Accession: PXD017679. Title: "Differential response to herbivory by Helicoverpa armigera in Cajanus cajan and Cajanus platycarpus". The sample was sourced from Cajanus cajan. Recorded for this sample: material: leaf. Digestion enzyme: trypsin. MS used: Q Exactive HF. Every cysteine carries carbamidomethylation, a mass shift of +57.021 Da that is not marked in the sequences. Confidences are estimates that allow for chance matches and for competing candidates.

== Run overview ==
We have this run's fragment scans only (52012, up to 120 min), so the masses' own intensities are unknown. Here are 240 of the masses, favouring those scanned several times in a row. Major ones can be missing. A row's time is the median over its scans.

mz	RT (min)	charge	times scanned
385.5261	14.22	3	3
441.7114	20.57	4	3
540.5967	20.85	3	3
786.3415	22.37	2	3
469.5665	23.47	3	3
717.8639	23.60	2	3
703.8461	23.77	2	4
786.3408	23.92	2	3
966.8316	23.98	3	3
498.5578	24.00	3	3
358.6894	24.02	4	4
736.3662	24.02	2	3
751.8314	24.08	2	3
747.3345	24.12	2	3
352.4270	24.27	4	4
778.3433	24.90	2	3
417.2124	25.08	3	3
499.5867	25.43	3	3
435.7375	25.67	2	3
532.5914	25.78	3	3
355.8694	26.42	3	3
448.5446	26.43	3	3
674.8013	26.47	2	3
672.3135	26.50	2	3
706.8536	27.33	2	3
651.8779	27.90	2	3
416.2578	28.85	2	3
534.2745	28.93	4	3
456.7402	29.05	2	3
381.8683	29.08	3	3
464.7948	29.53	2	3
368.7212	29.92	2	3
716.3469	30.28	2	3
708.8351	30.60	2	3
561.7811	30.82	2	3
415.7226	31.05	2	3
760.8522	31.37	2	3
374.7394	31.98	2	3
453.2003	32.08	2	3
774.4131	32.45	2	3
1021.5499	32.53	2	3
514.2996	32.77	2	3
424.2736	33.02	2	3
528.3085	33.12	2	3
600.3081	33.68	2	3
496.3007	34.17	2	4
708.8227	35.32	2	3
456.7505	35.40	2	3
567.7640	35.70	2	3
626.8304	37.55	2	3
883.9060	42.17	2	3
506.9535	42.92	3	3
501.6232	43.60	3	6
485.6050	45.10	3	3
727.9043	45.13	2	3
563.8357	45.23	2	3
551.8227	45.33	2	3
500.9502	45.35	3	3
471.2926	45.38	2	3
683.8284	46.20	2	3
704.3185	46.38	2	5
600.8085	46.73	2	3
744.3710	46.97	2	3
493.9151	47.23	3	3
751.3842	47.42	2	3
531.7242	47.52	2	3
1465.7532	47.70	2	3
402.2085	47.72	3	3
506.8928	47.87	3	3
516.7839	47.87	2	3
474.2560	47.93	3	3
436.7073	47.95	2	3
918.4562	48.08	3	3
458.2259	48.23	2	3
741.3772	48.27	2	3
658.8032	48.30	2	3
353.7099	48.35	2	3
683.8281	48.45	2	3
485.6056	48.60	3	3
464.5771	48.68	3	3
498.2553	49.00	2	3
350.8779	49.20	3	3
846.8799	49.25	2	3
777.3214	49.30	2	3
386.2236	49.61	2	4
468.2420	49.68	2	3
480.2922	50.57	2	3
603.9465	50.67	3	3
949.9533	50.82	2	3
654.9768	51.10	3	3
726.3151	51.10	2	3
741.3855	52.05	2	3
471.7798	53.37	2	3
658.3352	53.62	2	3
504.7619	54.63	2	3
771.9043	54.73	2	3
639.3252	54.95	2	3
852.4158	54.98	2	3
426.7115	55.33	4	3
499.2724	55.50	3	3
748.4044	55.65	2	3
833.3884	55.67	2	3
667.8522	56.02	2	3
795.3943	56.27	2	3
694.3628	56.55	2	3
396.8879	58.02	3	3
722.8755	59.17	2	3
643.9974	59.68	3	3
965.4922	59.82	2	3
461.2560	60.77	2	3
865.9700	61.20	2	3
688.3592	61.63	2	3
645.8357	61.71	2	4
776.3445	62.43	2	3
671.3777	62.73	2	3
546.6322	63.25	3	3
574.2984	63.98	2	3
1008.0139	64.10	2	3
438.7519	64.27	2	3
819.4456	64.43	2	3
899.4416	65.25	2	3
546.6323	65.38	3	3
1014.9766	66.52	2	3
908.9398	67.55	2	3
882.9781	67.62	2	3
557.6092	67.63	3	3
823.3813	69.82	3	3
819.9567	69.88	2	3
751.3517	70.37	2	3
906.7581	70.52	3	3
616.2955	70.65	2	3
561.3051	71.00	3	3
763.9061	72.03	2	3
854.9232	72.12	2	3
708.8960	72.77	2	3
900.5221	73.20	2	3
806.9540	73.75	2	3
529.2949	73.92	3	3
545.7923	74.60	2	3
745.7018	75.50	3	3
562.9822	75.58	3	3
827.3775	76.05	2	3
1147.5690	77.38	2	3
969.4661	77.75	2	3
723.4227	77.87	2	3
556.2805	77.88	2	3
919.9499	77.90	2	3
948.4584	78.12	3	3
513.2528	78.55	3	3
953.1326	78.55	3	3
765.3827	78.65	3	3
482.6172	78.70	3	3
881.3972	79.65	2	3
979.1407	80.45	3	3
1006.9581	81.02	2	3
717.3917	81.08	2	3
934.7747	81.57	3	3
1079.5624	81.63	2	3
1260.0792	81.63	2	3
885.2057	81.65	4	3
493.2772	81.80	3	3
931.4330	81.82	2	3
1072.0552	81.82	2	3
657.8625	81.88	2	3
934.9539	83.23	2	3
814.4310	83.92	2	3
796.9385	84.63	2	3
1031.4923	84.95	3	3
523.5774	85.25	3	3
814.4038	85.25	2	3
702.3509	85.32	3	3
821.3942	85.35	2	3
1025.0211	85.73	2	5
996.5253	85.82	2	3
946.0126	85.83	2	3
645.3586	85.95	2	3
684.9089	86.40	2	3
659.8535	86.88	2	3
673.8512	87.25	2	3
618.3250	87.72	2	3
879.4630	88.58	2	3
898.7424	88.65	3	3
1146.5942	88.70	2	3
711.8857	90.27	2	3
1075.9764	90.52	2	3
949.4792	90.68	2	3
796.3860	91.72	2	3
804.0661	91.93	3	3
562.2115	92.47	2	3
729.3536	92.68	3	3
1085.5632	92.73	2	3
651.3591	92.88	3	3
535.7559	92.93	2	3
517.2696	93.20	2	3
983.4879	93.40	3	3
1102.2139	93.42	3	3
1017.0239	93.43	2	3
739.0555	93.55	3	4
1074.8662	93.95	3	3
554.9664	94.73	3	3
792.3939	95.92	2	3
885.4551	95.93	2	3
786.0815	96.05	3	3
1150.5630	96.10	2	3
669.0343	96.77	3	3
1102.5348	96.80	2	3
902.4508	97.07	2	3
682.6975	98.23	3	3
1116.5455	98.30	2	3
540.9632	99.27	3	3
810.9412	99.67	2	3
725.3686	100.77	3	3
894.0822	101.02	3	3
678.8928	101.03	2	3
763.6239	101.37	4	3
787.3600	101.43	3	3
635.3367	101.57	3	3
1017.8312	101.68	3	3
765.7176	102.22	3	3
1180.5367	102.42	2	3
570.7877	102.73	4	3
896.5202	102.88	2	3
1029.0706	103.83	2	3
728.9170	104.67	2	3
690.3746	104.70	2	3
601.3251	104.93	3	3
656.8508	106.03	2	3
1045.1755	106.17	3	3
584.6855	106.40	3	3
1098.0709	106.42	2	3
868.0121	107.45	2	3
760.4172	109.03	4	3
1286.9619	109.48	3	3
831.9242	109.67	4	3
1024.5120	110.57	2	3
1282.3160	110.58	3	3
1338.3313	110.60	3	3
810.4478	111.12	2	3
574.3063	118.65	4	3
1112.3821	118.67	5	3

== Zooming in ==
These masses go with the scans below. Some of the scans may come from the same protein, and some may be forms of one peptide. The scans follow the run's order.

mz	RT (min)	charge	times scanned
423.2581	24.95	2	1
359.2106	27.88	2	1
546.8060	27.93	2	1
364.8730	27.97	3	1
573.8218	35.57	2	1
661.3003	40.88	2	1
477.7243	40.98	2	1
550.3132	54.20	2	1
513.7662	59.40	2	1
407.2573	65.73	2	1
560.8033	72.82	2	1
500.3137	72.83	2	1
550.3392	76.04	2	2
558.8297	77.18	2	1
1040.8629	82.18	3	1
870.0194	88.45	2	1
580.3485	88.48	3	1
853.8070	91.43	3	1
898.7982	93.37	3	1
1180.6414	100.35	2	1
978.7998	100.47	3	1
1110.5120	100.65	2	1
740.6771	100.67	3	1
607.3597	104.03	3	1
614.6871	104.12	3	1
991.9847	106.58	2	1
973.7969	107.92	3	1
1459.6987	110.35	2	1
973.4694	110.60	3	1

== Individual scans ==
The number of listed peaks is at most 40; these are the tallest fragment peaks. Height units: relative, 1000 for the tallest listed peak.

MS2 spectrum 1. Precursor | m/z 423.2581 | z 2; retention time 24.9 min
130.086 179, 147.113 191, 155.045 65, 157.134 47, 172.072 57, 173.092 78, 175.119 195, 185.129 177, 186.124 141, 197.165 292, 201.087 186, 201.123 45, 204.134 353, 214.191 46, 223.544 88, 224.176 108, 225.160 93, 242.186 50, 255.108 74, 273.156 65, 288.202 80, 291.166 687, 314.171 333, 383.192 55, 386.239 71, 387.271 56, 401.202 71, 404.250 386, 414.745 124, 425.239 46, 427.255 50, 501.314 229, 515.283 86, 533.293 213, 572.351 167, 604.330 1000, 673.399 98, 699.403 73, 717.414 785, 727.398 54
Sequence: KLAELSGK (0.99)
Protein: Phosphoglycerate kinase (KK1_046180, A0A151QRU3)
What each peak is:
130.086	y_1-NH3
147.113	y_1
157.134	int LA-CO
173.092	int AE-CO
185.129	int LA
186.124	y_2-H2O
201.087	int AE
201.123	int LS
204.134	y_2
214.191	a_2
224.176	b_2-H2O
225.160	b_2-NH3
242.186	b_2
273.156	y_3-H2O
291.166	y_3
314.171	int LAE
386.239	y_4-H2O
401.202	int AELS
404.250	y_4
414.745	parent-NH3 2+
425.239	b_4-NH3
427.255	int LAEL
515.283	y_5-H2O
533.293	y_5
604.330	y_6
699.403	b_7
717.414	y_7
Likely interfering peptide: GNTANVIR, charge 2, m/z 422.74; its peaks: b_2 172.072, y_1 175.119, y_2 288.202, y_3 387.271, y_4 501.314, y_5 572.351, y_6 673.399

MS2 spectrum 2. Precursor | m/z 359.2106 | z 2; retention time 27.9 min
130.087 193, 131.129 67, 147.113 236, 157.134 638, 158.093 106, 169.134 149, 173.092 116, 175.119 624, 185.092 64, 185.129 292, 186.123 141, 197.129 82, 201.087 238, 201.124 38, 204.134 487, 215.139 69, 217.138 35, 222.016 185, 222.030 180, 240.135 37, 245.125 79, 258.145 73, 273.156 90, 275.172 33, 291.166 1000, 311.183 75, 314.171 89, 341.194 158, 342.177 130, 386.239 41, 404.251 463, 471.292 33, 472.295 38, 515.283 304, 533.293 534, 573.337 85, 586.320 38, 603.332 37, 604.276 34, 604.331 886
Compared with scan 1, this peptide measures about 128.10 Da lighter. Shared peaks include that scan's y_1, y_2, y_3, y_4, y_5 and y_6.
Sequence: LAELSGK (0.99)
Protein: Phosphoglycerate kinase (KK1_046180, A0A151QRU3)
What each peak is:
130.087	y_1-NH3
147.113	y_1
157.134	a_2
173.092	int AE-CO
185.129	b_2
186.123	y_2-H2O
201.087	int AE
201.124	int LS
204.134	y_2
258.145	y_5-H2O 2+
273.156	y_3-H2O
291.166	y_3
314.171	b_3
386.239	y_4-H2O
404.251	y_4
515.283	y_5-H2O
533.293	y_5
586.320	y_6-H2O
604.331	y_6

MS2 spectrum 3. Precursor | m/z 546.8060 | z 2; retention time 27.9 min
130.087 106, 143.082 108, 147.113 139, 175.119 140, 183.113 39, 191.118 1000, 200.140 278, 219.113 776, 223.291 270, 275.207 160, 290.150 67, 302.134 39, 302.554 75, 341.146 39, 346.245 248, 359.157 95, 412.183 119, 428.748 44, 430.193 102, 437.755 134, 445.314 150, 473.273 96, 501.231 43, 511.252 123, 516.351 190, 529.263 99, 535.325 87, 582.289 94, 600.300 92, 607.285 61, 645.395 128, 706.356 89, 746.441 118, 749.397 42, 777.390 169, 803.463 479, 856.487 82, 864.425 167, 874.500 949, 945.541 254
Sequence: FAAGTEAVAKK (0.99)
Protein: Phosphoglycerate kinase (KK1_046180, A0A151QRU3)
What each peak is:
130.087	y_1-NH3
143.082	int AA
147.113	y_1
191.118	a_2
200.140	int AK
219.113	b_2
275.207	y_2
290.150	b_3
302.134	int TEA
346.245	y_3
359.157	int AGTE
428.748	y_9-H2O 2+
437.755	y_9 2+
445.314	y_4
473.273	y_10 2+
516.351	y_5
645.395	y_6
746.441	y_7
803.463	y_8
856.487	y_9-H2O
874.500	y_9
945.541	y_10

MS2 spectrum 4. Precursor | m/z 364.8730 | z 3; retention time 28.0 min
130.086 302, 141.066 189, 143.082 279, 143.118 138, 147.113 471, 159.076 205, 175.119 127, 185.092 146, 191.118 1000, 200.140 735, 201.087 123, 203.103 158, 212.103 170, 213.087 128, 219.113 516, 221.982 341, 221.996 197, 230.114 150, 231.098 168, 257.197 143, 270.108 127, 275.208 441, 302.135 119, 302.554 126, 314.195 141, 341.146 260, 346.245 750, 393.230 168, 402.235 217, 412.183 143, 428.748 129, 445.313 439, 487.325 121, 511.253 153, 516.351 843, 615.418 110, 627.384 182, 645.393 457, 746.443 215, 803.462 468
The same neutral mass as scan 3, in a different charge state and at about the same time. Shared peaks include that scan's y_1, y_2, y_3, y_4, y_5, y_6, y_7 and y_8.
Sequence: FAAGTEAVAKK (0.99)
Protein: Phosphoglycerate kinase (KK1_046180, A0A151QRU3)
What each peak is:
130.086	y_1-NH3
141.066	int GT-H2O
143.082	int AA
147.113	y_1
159.076	int GT
191.118	a_2
200.140	int AK
201.087	int EA
203.103	int TE-CO
212.103	int AGT-H2O
213.087	int TE-H2O
219.113	b_2
230.114	int AGT
231.098	int TE
257.197	y_2-H2O
275.208	y_2
302.135	int TEA
314.195	y_6-H2O 2+
346.245	y_3
393.230	y_8-H2O 2+
402.235	y_8 2+
428.748	y_9-H2O 2+
445.313	y_4
516.351	y_5
627.384	y_6-H2O
645.393	y_6
746.443	y_7
803.462	y_8

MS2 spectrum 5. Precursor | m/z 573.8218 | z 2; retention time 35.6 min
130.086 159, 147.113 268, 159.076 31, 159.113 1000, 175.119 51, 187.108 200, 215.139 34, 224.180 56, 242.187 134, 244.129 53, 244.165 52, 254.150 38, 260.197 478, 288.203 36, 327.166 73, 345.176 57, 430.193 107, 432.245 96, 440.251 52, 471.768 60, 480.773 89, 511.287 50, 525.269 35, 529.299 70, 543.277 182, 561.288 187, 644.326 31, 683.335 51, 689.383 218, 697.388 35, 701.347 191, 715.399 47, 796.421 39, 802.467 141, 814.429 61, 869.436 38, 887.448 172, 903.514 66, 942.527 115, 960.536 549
Sequence: SVGTLKEGDLK (0.99)
Protein: Phosphoglycerate kinase (KK1_046180, A0A151QRU3)
What each peak is:
130.086	y_1-NH3
147.113	y_1
159.076	int GT
159.113	a_2
187.108	b_2
215.139	int TL
242.187	y_2-H2O
244.129	b_3
260.197	y_2
327.166	b_4-H2O
345.176	b_4
430.193	int KEGD
432.245	y_4
440.251	b_5-H2O
471.768	y_9-H2O 2+
480.773	y_9 2+
543.277	y_5-H2O
561.288	y_5
689.383	y_6
697.388	b_7-H2O
715.399	b_7
802.467	y_7
869.436	b_9-H2O
887.448	b_9
903.514	y_8
942.527	y_9-H2O
960.536	y_9

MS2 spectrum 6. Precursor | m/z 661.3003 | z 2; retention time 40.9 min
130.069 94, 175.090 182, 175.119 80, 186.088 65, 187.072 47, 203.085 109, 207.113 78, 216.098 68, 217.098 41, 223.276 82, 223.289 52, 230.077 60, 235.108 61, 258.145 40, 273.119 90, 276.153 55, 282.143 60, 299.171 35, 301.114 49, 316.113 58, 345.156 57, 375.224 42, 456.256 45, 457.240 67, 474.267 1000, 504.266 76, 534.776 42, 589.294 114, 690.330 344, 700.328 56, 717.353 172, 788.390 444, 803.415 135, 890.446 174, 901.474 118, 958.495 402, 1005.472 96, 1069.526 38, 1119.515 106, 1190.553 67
Sequence: MANDSIGEEVEK (0.99)
Protein: Phosphoglycerate kinase (KK1_046180, A0A151QRU3)
What each peak is:
175.090	a_2
203.085	b_2
258.145	y_2-H2O
276.153	y_2
301.114	int AND
316.113	int GEE
375.224	y_3
504.266	y_4
690.330	y_6
803.415	y_7
890.446	y_8
1005.472	y_9
1119.515	y_10
1190.553	y_11
Likely interfering peptide: FSQGLAQDPTTR, charge 2, m/z 660.83; its peaks: y_1 175.119, b_2 235.108, y_4 474.267, y_5 589.294, y_6 717.353, y_7 788.390, y_8 901.474, y_9 958.495

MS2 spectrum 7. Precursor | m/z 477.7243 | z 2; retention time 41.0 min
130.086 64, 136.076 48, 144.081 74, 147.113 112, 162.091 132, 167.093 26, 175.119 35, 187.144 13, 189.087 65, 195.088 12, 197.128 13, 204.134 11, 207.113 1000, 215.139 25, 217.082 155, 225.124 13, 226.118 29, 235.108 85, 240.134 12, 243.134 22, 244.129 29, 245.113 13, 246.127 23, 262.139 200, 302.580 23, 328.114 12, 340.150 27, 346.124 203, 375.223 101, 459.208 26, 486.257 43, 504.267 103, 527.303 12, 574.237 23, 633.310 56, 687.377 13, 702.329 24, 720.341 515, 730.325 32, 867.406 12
Sequence: SFSEELDK (0.99)
Protein: Phosphoglycerate kinase (KK1_046180, A0A151QRU3)
What each peak is:
130.086	y_1-NH3
147.113	y_1
189.087	int SE-CO
207.113	a_2
215.139	int EL-CO
217.082	int SE
225.124	int EL-H2O
235.108	b_2
243.134	int EL
244.129	y_2-H2O
245.113	y_2-NH3
262.139	y_2
328.114	int SEE-H2O
346.124	int SEE
375.223	y_3
459.208	int SEEL
486.257	y_4-H2O
504.267	y_4
633.310	y_5
702.329	y_6-H2O
720.341	y_6
867.406	y_7

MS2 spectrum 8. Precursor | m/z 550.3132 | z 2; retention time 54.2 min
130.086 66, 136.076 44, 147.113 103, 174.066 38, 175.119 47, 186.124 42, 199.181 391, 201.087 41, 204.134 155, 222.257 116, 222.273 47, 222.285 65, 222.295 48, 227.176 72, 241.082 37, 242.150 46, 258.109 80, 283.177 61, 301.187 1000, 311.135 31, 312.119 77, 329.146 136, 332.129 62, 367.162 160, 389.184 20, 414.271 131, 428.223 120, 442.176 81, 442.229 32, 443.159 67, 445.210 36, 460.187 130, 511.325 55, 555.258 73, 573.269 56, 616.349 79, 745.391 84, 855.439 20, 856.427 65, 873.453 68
Sequence: IIQEAMIPGK (0.99)
Protein: non-specific serine/threonine protein kinase (KK1_026648, A0A151S9K4)
What each peak is:
130.086	y_1-NH3
147.113	y_1
186.124	y_2-H2O
199.181	a_2
201.087	int EA
204.134	y_2
227.176	b_2
242.150	int IQ
258.109	int QE
283.177	y_3-H2O
301.187	y_3
311.135	int QEA-H2O
329.146	int QEA
332.129	int EAM
414.271	y_4
428.223	y_8-H2O 2+
442.229	int IQEA
445.210	int EAMI
460.187	int QEAM
616.349	y_6
745.391	y_7
855.439	y_8-H2O
856.427	y_8-NH3
873.453	y_8

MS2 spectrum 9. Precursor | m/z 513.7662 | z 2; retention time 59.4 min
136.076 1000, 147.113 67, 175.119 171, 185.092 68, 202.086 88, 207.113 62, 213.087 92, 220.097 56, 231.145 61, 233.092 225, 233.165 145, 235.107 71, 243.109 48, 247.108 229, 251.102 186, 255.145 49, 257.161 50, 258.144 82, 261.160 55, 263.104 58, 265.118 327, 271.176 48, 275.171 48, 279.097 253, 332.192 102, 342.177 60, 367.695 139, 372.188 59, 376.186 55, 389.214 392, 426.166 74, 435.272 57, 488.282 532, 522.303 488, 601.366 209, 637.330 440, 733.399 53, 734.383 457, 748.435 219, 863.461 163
Sequence: YDFIVGGQK (0.99)
Protein: Early nodulin-like protein 3 (KK1_001527, A0A151SKF1)
What each peak is:
136.076	imm(Y)
147.113	y_1
233.165	int FI-CO
235.107	int DF-CO
243.109	int GGQ
251.102	a_2
257.161	y_2-H2O
258.144	y_2-NH3
261.160	int FI
263.104	int DF
275.171	y_2
279.097	b_2
332.192	y_3
342.177	int VGGQ
372.188	y_4-NH3
376.186	int DFI
389.214	y_4
426.166	b_3
488.282	y_5
601.366	y_6
748.435	y_7
863.461	y_8

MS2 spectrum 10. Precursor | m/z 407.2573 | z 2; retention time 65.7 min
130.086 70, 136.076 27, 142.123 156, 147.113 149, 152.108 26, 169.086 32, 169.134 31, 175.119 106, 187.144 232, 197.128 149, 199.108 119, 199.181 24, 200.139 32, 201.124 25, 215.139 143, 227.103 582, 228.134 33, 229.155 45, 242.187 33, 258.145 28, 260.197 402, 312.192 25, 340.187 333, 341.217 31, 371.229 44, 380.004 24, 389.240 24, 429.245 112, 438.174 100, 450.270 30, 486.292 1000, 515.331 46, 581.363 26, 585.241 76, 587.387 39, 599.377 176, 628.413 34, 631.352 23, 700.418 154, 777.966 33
Sequence: ITIPEIK (0.85) / LTLPLEK (0.10)
The evidence is split between these peptides.
Protein: non-specific serine/threonine protein kinase (KK1_026648, A0A151S9K4)
What each peak is (best match):
130.086	y_1-NH3
147.113	y_1
187.144	a_2
197.128	b_2-H2O
199.108	int PE-CO
215.139	b_2
227.103	int PE
242.187	y_2-H2O
260.197	y_2
312.192	int TIP
340.187	int IPE
371.229	y_3-H2O
389.240	y_3
486.292	y_4
581.363	y_5-H2O
599.377	y_5
700.418	y_6

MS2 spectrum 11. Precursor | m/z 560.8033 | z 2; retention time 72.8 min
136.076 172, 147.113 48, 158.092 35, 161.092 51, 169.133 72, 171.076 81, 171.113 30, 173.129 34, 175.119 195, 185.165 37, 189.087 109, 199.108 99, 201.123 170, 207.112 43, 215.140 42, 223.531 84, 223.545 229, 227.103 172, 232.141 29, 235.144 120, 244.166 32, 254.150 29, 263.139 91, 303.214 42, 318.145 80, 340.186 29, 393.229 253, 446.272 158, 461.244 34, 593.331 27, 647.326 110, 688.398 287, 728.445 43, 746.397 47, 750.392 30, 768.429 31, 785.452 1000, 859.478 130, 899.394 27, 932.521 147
Sequence: TSFPELGLTR (0.95)
Protein: Reticuline oxidase-like protein (KK1_028584, A0A151S454)
What each peak is:
158.092	y_1-NH3
161.092	a_2
171.076	b_2-H2O
171.113	int LG
175.119	y_1
189.087	b_2
199.108	int PE-CO
215.140	int LT
227.103	int PE
318.145	b_3-H2O
340.186	int PEL
393.229	y_7 2+
446.272	y_4
688.398	y_6
768.429	y_7-NH3
785.452	y_7
932.521	y_8

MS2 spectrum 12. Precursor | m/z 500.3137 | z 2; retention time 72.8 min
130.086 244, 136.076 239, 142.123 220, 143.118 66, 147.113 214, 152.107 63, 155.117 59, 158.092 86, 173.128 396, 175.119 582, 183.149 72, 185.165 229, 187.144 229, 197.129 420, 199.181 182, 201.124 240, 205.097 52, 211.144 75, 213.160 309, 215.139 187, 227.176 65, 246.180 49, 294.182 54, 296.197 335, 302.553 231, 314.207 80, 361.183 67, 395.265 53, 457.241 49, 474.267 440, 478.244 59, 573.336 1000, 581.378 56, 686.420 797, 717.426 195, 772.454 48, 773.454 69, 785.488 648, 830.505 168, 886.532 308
Sequence: LTVIVLADR (0.99)
Protein: Early nodulin-like protein 3 (KK1_001527, A0A151SKF1)
What each peak is:
158.092	y_1-NH3
173.128	int TV-CO
175.119	y_1
185.165	int VI-CO
187.144	a_2
197.129	b_2-H2O
201.124	int TV
213.160	int VI
215.139	b_2
296.197	b_3-H2O
314.207	b_3
361.183	y_3
457.241	y_4-NH3
474.267	y_4
573.336	y_5
686.420	y_6
785.488	y_7
886.532	y_8

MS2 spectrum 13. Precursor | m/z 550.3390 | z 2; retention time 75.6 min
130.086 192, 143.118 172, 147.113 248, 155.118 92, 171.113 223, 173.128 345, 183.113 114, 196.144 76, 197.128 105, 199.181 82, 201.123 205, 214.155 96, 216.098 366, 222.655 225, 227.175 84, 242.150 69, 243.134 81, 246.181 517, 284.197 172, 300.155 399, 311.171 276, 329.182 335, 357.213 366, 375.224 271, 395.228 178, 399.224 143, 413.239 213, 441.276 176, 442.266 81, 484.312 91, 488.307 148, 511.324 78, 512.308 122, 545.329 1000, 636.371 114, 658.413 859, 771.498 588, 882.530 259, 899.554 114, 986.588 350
Sequence: LSQLLGIEVK (0.99)
Protein: Phosphoglycerate kinase (KK1_046180, A0A151QRU3)
What each peak is:
130.086	y_1-NH3
143.118	int LG-CO
147.113	y_1
171.113	int LG
173.128	a_2
183.113	b_2-H2O
199.181	int LL-CO
201.123	b_2
214.155	int QL-CO
216.098	int SQ
227.175	int LL
242.150	int QL
243.134	int IE
246.181	y_2
284.197	int LLG
300.155	int GIE
311.171	b_3-H2O
329.182	b_3
357.213	y_3-H2O
375.224	y_3
399.224	int GIEV
413.239	int LGIE
441.276	y_8-H2O 2+
442.266	b_4
488.307	y_4
545.329	y_5
658.413	y_6
771.498	y_7
882.530	y_8-NH3
899.554	y_8
986.588	y_9

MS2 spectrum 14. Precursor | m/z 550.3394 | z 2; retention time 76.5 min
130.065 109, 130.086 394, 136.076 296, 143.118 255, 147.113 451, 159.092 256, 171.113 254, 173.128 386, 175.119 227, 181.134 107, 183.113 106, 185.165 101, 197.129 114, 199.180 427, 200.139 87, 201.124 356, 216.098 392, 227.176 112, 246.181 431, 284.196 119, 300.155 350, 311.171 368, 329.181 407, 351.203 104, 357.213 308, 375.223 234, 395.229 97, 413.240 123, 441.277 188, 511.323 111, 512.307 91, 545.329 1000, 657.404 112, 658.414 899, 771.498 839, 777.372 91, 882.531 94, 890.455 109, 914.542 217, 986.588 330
Same precursor as scan 13. Recurring here: that scan's b_3, y_1, y_2, y_3, y_5, y_6, y_7 and y_9.
Sequence: LSQLLGIEVK (0.99)
Protein: Phosphoglycerate kinase (KK1_046180, A0A151QRU3)
What each peak is:
130.086	y_1-NH3
143.118	int LG-CO
147.113	y_1
171.113	int LG
173.128	a_2
183.113	b_2-H2O
199.180	int LL-CO
201.124	b_2
216.098	int SQ
227.176	int LL
246.181	y_2
284.196	int LLG
300.155	int GIE
311.171	b_3-H2O
329.181	b_3
357.213	y_3-H2O
375.223	y_3
413.240	int LGIE
441.277	y_8-H2O 2+
545.329	y_5
658.414	y_6
771.498	y_7
882.531	y_8-NH3
986.588	y_9

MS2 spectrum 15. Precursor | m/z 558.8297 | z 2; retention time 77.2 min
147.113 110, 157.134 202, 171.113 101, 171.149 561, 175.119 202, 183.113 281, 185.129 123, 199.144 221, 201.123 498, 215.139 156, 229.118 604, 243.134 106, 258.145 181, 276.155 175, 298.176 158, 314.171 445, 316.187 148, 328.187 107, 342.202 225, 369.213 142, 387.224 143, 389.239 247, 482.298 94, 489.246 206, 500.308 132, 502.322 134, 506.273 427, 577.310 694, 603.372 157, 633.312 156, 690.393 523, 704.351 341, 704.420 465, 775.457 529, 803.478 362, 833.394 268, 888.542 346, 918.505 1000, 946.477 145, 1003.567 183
Sequence: LDLATTLIEK (0.99)
Protein: Phosphoglycerate kinase (KK1_046180, A0A151QRU3)
What each peak is:
147.113	y_1
201.123	a_2
229.118	b_2
258.145	y_2-H2O
276.155	y_2
298.176	int TTL-H2O
316.187	int TTL
342.202	b_3
387.224	int LATT
389.239	y_3
502.322	y_4
603.372	y_5
704.420	y_6
775.457	y_7
888.542	y_8
1003.567	y_9

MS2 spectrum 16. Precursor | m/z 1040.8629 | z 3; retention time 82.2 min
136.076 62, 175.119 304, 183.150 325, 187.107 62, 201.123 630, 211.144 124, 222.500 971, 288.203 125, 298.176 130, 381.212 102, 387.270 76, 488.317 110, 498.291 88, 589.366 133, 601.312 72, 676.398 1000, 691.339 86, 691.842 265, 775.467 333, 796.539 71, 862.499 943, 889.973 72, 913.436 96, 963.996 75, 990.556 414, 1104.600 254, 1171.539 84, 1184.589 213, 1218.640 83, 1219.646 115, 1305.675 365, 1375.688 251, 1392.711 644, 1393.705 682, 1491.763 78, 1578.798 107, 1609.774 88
Sequence: no peptide assigned

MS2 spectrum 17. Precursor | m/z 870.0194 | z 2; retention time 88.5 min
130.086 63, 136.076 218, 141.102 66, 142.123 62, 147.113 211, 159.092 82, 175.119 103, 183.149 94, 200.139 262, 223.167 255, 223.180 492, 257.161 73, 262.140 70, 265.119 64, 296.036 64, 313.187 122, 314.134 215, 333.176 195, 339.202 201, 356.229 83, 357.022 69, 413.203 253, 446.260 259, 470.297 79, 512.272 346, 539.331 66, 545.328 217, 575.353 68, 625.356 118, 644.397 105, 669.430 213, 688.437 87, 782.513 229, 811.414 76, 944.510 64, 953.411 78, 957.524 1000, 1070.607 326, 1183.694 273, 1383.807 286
Sequence: AKGVSLLLPTDVVIADK (0.99)
Protein: Phosphoglycerate kinase (KK1_046180, A0A151QRU3)
What each peak is:
130.086	y_1-NH3
147.113	y_1
200.139	b_2
257.161	b_3
262.140	y_2
314.134	int PTD
333.176	y_3
339.202	b_4-NH3
356.229	b_4
413.203	int PTDV
446.260	y_4
512.272	int PTDVV
545.328	y_5
625.356	int PTDVVI
644.397	y_6
669.430	b_7
782.513	b_8
957.524	y_9
1070.607	y_10
1183.694	y_11
1383.807	y_13

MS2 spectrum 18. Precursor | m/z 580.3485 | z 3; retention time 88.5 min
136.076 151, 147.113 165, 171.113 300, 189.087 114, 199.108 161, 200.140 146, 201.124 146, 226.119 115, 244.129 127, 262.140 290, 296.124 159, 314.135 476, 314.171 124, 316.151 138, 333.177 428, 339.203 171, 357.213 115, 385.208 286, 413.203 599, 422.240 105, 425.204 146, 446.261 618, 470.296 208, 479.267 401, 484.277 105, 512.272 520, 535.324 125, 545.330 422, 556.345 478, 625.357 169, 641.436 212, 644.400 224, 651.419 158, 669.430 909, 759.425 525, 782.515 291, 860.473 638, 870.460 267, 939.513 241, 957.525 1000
Same neutral mass as scan 17, in a different charge state and at about the same time. The peaks in common include that scan's b_8, y_1, y_2, y_3, y_4, y_5, y_6 and y_9.
Sequence: AKGVSLLLPTDVVIADK (0.99)
Protein: Phosphoglycerate kinase (KK1_046180, A0A151QRU3)
What each peak is:
147.113	y_1
171.113	int PT-CO
199.108	int PT
200.140	b_2
201.124	int SL
244.129	y_2-H2O
262.140	y_2
296.124	int PTD-H2O
314.135	int PTD
314.171	int DVV
316.151	y_3-NH3
333.177	y_3
339.203	b_4-NH3
357.213	int GVSL
413.203	int PTDV
446.261	y_4
479.267	y_9 2+
512.272	int PTDVV
545.330	y_5
556.345	b_6
625.357	int PTDVVI
641.436	a_7
644.400	y_6
651.419	b_7-H2O
669.430	b_7
759.425	y_7
782.515	b_8
860.473	y_8
939.513	y_9-H2O
957.525	y_9

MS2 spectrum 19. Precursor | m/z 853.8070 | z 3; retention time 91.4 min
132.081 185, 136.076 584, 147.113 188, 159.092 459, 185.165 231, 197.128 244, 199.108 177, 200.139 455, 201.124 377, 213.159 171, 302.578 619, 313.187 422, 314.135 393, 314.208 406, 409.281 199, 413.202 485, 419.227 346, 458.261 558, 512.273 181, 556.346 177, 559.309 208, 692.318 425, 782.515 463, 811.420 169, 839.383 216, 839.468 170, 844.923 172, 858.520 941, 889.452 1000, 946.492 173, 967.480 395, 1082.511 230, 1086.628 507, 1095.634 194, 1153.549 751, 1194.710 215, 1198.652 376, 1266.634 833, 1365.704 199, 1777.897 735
Relative to scan 17, this peptide measures about 820.37 Da heavier. Shared peaks include that scan's b_2, b_8 and y_1. Moved by the same mass: scan 17's y_2 to 1082.511 (y_10 here), y_3 to 1153.549 (y_11 here), y_4 to 1266.634 (y_12 here), y_5 to 1365.704 (y_13 here), y_9 to 1777.897 (y_17 here).
Sequence: AKGVSLLLPTDVVIADKFSADANSK (0.99)
Protein: Phosphoglycerate kinase (KK1_046180, A0A151QRU3)
What each peak is:
147.113	y_1
185.165	int VI-CO
199.108	int PT
200.139	b_2
201.124	int SL
213.159	int VI
314.135	int PTD
314.208	int SLL
413.202	int PTDV
419.227	y_4
512.273	int PTDVV
556.346	b_6
692.318	y_7
782.515	b_8
839.383	y_8
889.452	y_17 2+
967.480	y_9
1082.511	y_10
1095.634	b_11
1153.549	y_11
1194.710	b_12
1266.634	y_12
1365.704	y_13
1777.897	y_17

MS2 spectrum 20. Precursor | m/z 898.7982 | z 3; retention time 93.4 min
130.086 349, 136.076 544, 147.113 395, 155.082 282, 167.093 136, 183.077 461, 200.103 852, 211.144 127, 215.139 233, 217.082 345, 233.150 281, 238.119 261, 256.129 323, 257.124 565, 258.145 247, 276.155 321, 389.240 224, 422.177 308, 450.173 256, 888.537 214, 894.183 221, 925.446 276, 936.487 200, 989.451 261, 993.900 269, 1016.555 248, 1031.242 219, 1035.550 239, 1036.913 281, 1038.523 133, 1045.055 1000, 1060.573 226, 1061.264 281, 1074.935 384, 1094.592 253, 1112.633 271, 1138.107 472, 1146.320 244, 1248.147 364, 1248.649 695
Against scan 15, the neutral mass is about 1577.73 Da heavier. The peaks in common include that scan's y_1, y_2, y_3 and y_8.
Sequence: AQGYSVGSSLVEEDRLDLATTLIEK (0.90)
Protein: Phosphoglycerate kinase (KK1_046180, A0A151QRU3)
What each peak is:
130.086	y_1-NH3
136.076	imm(Y)
147.113	y_1
183.077	b_2-NH3
200.103	b_2
215.139	int TL
257.124	b_3
258.145	y_2-H2O
276.155	y_2
389.240	y_3
888.537	y_8
1045.055	y_19 2+
1094.592	y_20 2+
1138.107	y_21 2+
1248.147	y_23 2+
1248.649	y_23 2+ isotope

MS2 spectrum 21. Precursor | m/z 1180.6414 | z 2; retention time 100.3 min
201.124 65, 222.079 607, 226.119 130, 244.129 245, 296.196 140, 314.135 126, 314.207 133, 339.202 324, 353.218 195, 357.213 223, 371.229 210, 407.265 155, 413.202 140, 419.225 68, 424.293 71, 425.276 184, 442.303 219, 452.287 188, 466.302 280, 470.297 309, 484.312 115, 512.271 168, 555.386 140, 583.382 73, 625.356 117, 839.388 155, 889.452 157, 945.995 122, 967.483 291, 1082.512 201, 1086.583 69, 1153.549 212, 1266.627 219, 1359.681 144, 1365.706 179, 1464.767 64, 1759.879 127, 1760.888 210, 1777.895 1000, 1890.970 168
Relative to scan 19, this peptide measures about 199.13 Da lighter. The peaks in common include that scan's y_8, y_9, y_10, y_11, y_12, y_13, y_17 and y_17 2+. Moved by the same mass: that scan's b_6 to 357.213 (b_4 here), b_8 to 583.382 (b_6 here).
Sequence: GVSLLLPTDVVIADKFSADANSK (0.99)
Protein: Phosphoglycerate kinase (KK1_046180, A0A151QRU3)
What each peak is:
201.124	int SL
226.119	b_3-H2O
244.129	b_3
296.196	int SLL-H2O
314.135	int PTD
314.207	int SLL
339.202	b_4-H2O
357.213	b_4
413.202	int PTDV
419.225	y_4
425.276	int LLPT
442.303	a_5
452.287	b_5-H2O
470.297	b_5
512.271	int PTDVV
555.386	a_6
583.382	b_6
625.356	int PTDVVI
839.388	y_8
889.452	y_17 2+
945.995	y_18 2+
967.483	y_9
1082.512	y_10
1153.549	y_11
1266.627	y_12
1365.706	y_13
1464.767	y_14
1759.879	y_17-H2O
1760.888	y_17-H2O isotope
1777.895	y_17
1890.970	y_18

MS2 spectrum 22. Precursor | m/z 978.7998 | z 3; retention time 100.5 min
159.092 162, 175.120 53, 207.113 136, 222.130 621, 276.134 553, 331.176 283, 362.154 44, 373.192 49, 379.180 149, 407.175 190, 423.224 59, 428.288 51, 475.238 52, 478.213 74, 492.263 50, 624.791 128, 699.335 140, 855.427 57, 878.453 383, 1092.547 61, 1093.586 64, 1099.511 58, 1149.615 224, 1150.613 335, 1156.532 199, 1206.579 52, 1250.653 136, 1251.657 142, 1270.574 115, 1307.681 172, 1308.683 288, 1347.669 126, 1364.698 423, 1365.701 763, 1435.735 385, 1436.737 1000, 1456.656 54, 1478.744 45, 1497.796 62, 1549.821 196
Sequence: SFSEELDKTQTVIWNGPM[Oxidation]GVFEFEK (0.90)
Protein: Phosphoglycerate kinase (KK1_046180, A0A151QRU3)
What each peak is:
159.092	imm(W)
207.113	a_2
423.224	y_3
624.791	b_11-H2O 2+
699.335	y_5
855.427	y_7
1099.511	y_9
1156.532	y_10
1206.579	y_11-CH4SO
1270.574	y_11
1456.656	y_12
1478.744	b_13

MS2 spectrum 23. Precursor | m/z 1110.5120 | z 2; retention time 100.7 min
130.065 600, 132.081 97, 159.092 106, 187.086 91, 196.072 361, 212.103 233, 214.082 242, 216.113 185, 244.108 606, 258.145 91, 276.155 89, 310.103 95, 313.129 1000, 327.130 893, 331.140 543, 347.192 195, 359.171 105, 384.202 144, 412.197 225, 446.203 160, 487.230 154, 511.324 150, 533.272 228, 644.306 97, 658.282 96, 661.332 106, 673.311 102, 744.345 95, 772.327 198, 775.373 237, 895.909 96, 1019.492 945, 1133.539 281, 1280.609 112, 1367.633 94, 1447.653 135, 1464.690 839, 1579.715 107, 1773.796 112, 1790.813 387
Sequence: GWSVPNDPSFNPFNQWAEK (0.99)
Protein: Early nodulin-like protein 3 (KK1_001527, A0A151SKF1)
What each peak is:
159.092	imm(W)
212.103	int PN
216.113	a_2
244.108	b_2
258.145	y_2-H2O
276.155	y_2
313.129	b_3-H2O
327.130	int PND
331.140	b_3
347.192	y_3
359.171	int FNP
412.197	b_4-H2O
446.203	int PSFN
487.230	int PFNQ
533.272	y_4
644.306	y_5-NH3
658.282	int PNDPSF
661.332	y_5
673.311	int PFNQW
744.345	int PFNQWA
775.373	y_6
895.909	y_15 2+
1019.492	y_8
1133.539	y_9
1280.609	y_10
1367.633	y_11
1447.653	y_12-NH3
1464.690	y_12
1579.715	y_13
1773.796	y_15-NH3
1790.813	y_15

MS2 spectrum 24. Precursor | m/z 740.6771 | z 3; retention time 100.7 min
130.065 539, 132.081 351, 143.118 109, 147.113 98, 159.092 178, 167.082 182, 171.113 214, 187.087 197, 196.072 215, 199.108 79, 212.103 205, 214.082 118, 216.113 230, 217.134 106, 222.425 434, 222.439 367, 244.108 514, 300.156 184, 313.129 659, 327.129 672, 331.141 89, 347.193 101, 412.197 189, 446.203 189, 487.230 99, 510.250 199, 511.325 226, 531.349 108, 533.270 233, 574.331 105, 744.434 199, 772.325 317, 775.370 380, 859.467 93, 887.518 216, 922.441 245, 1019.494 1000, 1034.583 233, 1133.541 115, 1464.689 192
The same neutral mass as scan 23, in a different charge state and at about the same time. The peaks in common include that scan's b_2, b_3, y_3, y_4, y_6, y_8, y_9 and y_12.
Sequence: GWSVPNDPSFNPFNQWAEK (0.99)
Protein: Early nodulin-like protein 3 (KK1_001527, A0A151SKF1)
What each peak is:
147.113	y_1
159.092	imm(W)
212.103	int PN
216.113	a_2
244.108	b_2
313.129	b_3-H2O
327.129	int PND
331.141	b_3
347.193	y_3
412.197	b_4-H2O
446.203	int PSFN
487.230	int PFNQ
510.250	y_8 2+
533.270	y_4
775.370	y_6
922.441	y_7
1019.494	y_8
1133.541	y_9
1464.689	y_12

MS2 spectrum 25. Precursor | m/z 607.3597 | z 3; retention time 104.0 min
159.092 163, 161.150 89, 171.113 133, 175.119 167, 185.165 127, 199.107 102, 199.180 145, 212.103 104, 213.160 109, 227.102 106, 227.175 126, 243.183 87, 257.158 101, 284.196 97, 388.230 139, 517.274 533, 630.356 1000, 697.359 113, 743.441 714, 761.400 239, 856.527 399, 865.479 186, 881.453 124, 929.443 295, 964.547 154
Sequence: LVAQLPEGGVLLLENVR (0.99)
Protein: Phosphoglycerate kinase (KK1_046180, A0A151QRU3)
What each peak is:
171.113	int VA
175.119	y_1
185.165	a_2
199.107	int PE-CO
199.180	int LL-CO
213.160	b_2
227.102	int PE
227.175	int LL
257.158	y_2-NH3
284.196	b_3
388.230	y_3
517.274	y_4
630.356	y_5
743.441	y_6
856.527	y_7
865.479	b_9
964.547	b_10

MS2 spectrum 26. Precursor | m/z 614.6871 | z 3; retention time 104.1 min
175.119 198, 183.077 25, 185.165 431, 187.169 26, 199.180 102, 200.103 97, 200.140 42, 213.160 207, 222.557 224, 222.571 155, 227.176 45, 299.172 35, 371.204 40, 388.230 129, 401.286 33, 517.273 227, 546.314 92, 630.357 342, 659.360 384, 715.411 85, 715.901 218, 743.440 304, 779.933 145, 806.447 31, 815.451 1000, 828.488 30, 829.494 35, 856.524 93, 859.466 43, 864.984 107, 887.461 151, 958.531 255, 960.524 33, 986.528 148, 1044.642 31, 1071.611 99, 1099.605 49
Compared with scan 25, this peptide measures about 21.98 Da heavier. The peaks in common include that scan's b_2, y_1, y_3, y_4, y_5, y_6 and y_7. Shifted by that mass: that scan's b_9 to 887.461, b_10 to 986.528.
Sequence: LVAQLPEGGVLLLENVR + a sodium ion in place of a proton (+21.982 Da) (site open) (0.90)
Protein: Phosphoglycerate kinase (KK1_046180, A0A151QRU3)
What each peak is:
175.119	y_1
185.165	a_2
199.180	int LL-CO
200.103	int AQ
213.160	b_2
227.176	int LL
299.172	int VAQ
371.204	y_3-NH3
388.230	y_3
517.273	y_4
630.357	y_5
659.360	y_12 2+
715.901	y_13 2+
743.440	y_6
779.933	y_14 2+
806.447	y_15-H2O 2+
815.451	y_15 2+
856.524	y_7
859.466	a_9
864.984	y_16 2+
887.461	b_9
958.531	a_10
986.528	b_10
1071.611	a_11
1099.605	b_11

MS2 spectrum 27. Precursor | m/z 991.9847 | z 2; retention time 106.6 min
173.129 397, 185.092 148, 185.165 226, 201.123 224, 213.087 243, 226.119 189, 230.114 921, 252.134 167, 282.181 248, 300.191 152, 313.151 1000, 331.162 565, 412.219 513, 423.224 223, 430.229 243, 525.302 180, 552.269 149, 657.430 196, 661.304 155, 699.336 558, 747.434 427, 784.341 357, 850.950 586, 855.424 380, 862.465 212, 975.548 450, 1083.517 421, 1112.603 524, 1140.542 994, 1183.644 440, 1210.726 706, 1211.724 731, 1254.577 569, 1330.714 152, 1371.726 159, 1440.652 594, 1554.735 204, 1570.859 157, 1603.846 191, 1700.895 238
Relative to scan 22, the neutral mass is about 951.42 Da lighter. Recurring here: scan 22's y_3, y_5 and y_7.
Sequence: TQTVIWNGPMGVFEFEK (0.99)
Protein: Phosphoglycerate kinase (KK1_046180, A0A151QRU3)
What each peak is:
173.129	int TV-CO
201.123	int TV
213.087	b_2-NH3
230.114	b_2
313.151	b_3-H2O
331.162	b_3
412.219	b_4-H2O
423.224	y_3
430.229	b_4
525.302	b_5-H2O
552.269	y_4
661.304	int PMGVFE
699.336	y_5
855.424	y_7
1083.517	y_9
1140.542	y_10
1254.577	y_11
1440.652	y_12

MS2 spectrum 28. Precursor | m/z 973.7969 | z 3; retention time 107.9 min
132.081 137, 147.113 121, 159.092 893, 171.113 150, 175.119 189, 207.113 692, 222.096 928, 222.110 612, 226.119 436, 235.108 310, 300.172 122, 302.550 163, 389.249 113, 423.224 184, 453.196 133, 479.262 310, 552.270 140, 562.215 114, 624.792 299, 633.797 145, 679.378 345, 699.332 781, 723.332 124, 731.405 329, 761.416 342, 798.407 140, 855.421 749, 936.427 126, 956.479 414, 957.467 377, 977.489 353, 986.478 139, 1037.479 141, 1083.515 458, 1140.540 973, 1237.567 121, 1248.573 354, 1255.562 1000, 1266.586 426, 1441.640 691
Compared with scan 22, the neutral mass is about 15.01 Da lighter. Shared peaks include scan 22's y_3, y_5 and y_7. Shifted by that mass: scan 22's y_11 to 1255.562, y_12 to 1441.640.
Sequence: SFSEELDKTQTVIWN[Deamidated]GPMGVFEFEK (0.90)
Protein: Phosphoglycerate kinase (KK1_046180, A0A151QRU3)
What each peak is:
147.113	y_1
159.092	imm(W)
207.113	a_2
235.108	b_2
300.172	int IW
423.224	y_3
552.270	y_4
562.215	b_5-H2O
624.792	b_11-H2O 2+
633.797	b_11 2+
699.332	y_5
798.407	y_6
855.421	y_7
936.427	b_8
986.478	y_8
1037.479	b_9
1083.515	y_9
1140.540	y_10
1237.567	y_11-H2O
1248.573	b_11-H2O
1255.562	y_11
1266.586	b_11
1441.640	y_12

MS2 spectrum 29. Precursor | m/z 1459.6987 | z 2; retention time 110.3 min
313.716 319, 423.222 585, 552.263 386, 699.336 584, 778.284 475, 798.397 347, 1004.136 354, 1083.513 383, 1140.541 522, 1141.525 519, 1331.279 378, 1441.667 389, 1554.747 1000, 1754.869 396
Relative to scan 28, this peptide measures about 0.99 Da lighter. Recurring here: scan 28's y_3, y_4, y_5, y_6, y_9 and y_10.
Sequence: SFSEELDKTQTVIWNGPMGVFEFEK (0.90)
Protein: Phosphoglycerate kinase (KK1_046180, A0A151QRU3)
What each peak is:
423.222	y_3
552.263	y_4
699.336	y_5
798.397	y_6
1083.513	y_9
1140.541	y_10

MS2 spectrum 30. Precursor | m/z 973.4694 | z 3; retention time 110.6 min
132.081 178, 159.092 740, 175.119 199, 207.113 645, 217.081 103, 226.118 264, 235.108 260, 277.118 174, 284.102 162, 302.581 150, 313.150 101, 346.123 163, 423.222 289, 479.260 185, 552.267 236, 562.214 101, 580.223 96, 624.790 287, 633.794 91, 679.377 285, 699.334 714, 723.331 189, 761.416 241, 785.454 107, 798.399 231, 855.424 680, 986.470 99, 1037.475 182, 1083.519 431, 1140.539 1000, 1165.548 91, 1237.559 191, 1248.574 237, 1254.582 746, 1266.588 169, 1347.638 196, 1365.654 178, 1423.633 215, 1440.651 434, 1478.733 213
The same neutral mass as scan 29, at another charge and at about the same time. Shared peaks include that scan's y_3, y_4, y_5, y_6, y_9 and y_10.
Sequence: SFSEELDKTQTVIWNGPMGVFEFEK (0.99)
Protein: Phosphoglycerate kinase (KK1_046180, A0A151QRU3)
What each peak is:
159.092	imm(W)
207.113	a_2
217.081	int SE
235.108	b_2
277.118	int FE
346.123	int SEE
423.222	y_3
552.267	y_4
562.214	b_5-H2O
580.223	b_5
624.790	b_11-H2O 2+
633.794	b_11 2+
699.334	y_5
798.399	y_6
855.424	y_7
986.470	y_8
1037.475	b_9
1083.519	y_9
1140.539	y_10
1165.548	b_10
1237.559	y_11-NH3
1248.574	b_22 2+
1254.582	y_11
1266.588	b_11
1347.638	b_12-H2O
1365.654	b_12
1423.633	y_12-NH3
1440.651	y_12
1478.733	b_13

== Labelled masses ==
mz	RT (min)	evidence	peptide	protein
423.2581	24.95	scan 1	KLAELSGK	Phosphoglycerate kinase (A0A151QRU3)
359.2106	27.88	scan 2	LAELSGK	Phosphoglycerate kinase (A0A151QRU3)
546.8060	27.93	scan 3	FAAGTEAVAKK	Phosphoglycerate kinase (A0A151QRU3)
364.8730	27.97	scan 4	FAAGTEAVAKK	Phosphoglycerate kinase (A0A151QRU3)
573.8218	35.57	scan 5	SVGTLKEGDLK	Phosphoglycerate kinase (A0A151QRU3)
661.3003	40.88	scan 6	MANDSIGEEVEK	Phosphoglycerate kinase (A0A151QRU3)
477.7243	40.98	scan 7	SFSEELDK	Phosphoglycerate kinase (A0A151QRU3)
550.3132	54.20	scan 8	IIQEAMIPGK	non-specific serine/threonine protein kinase (A0A151S9K4)
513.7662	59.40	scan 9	YDFIVGGQK	Early nodulin-like protein 3 (A0A151SKF1)
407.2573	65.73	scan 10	ITIPEIK	non-specific serine/threonine protein kinase (A0A151S9K4)
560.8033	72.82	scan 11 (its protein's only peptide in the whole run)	TSFPELGLTR	Reticuline oxidase-like protein (A0A151S454) (rests on one peptide)
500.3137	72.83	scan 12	LTVIVLADR	Early nodulin-like protein 3 (A0A151SKF1)
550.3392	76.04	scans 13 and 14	LSQLLGIEVK	Phosphoglycerate kinase (A0A151QRU3)
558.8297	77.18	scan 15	LDLATTLIEK	Phosphoglycerate kinase (A0A151QRU3)
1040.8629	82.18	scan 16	unassigned	-
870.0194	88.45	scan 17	AKGVSLLLPTDVVIADK	Phosphoglycerate kinase (A0A151QRU3)
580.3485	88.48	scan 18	AKGVSLLLPTDVVIADK	Phosphoglycerate kinase (A0A151QRU3)
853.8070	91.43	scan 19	AKGVSLLLPTDVVIADKFSADANSK	Phosphoglycerate kinase (A0A151QRU3)
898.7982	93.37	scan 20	AQGYSVGSSLVEEDRLDLATTLIEK	Phosphoglycerate kinase (A0A151QRU3)
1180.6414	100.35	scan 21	GVSLLLPTDVVIADKFSADANSK	Phosphoglycerate kinase (A0A151QRU3)
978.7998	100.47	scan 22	SFSEELDKTQTVIWNGPM[Oxidation]GVFEFEK	Phosphoglycerate kinase (A0A151QRU3)
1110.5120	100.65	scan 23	GWSVPNDPSFNPFNQWAEK	Early nodulin-like protein 3 (A0A151SKF1)
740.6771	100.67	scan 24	GWSVPNDPSFNPFNQWAEK	Early nodulin-like protein 3 (A0A151SKF1)
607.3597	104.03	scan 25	LVAQLPEGGVLLLENVR	Phosphoglycerate kinase (A0A151QRU3)
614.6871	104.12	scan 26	LVAQLPEGGVLLLENVR, carrying a sodium ion in place of a proton (+21.982 Da) at an undetermined site	Phosphoglycerate kinase (A0A151QRU3)
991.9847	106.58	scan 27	TQTVIWNGPMGVFEFEK	Phosphoglycerate kinase (A0A151QRU3)
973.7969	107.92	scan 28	SFSEELDKTQTVIWN[Deamidated]GPMGVFEFEK	Phosphoglycerate kinase (A0A151QRU3)
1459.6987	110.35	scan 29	SFSEELDKTQTVIWNGPMGVFEFEK	Phosphoglycerate kinase (A0A151QRU3)
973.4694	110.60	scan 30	SFSEELDKTQTVIWNGPMGVFEFEK	Phosphoglycerate kinase (A0A151QRU3)

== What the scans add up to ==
- Scans 1, 2, 3, 4, 5, 6, 7, 13, 14, 15, 17, 18, 19, 20, 21, 22, 25, 26, 27, 28, 29 and 30: 15 peptides of Phosphoglycerate kinase (KK1_046180, A0A151QRU3). These scans cover residues 6-16, 84-122, 233-257, 260-284 and 307-349 of its 401 residues.
- Scans 8 and 10: 2 peptides of non-specific serine/threonine protein kinase (KK1_026648, A0A151S9K4). These scans cover residues 250-256 and 295-304 of its 336 residues.
- Scans 9, 12, 23 and 24: 3 peptides of Early nodulin-like protein 3 (KK1_001527, A0A151SKF1). These scans cover residues 8-35 and 106-114 of its 191 residues.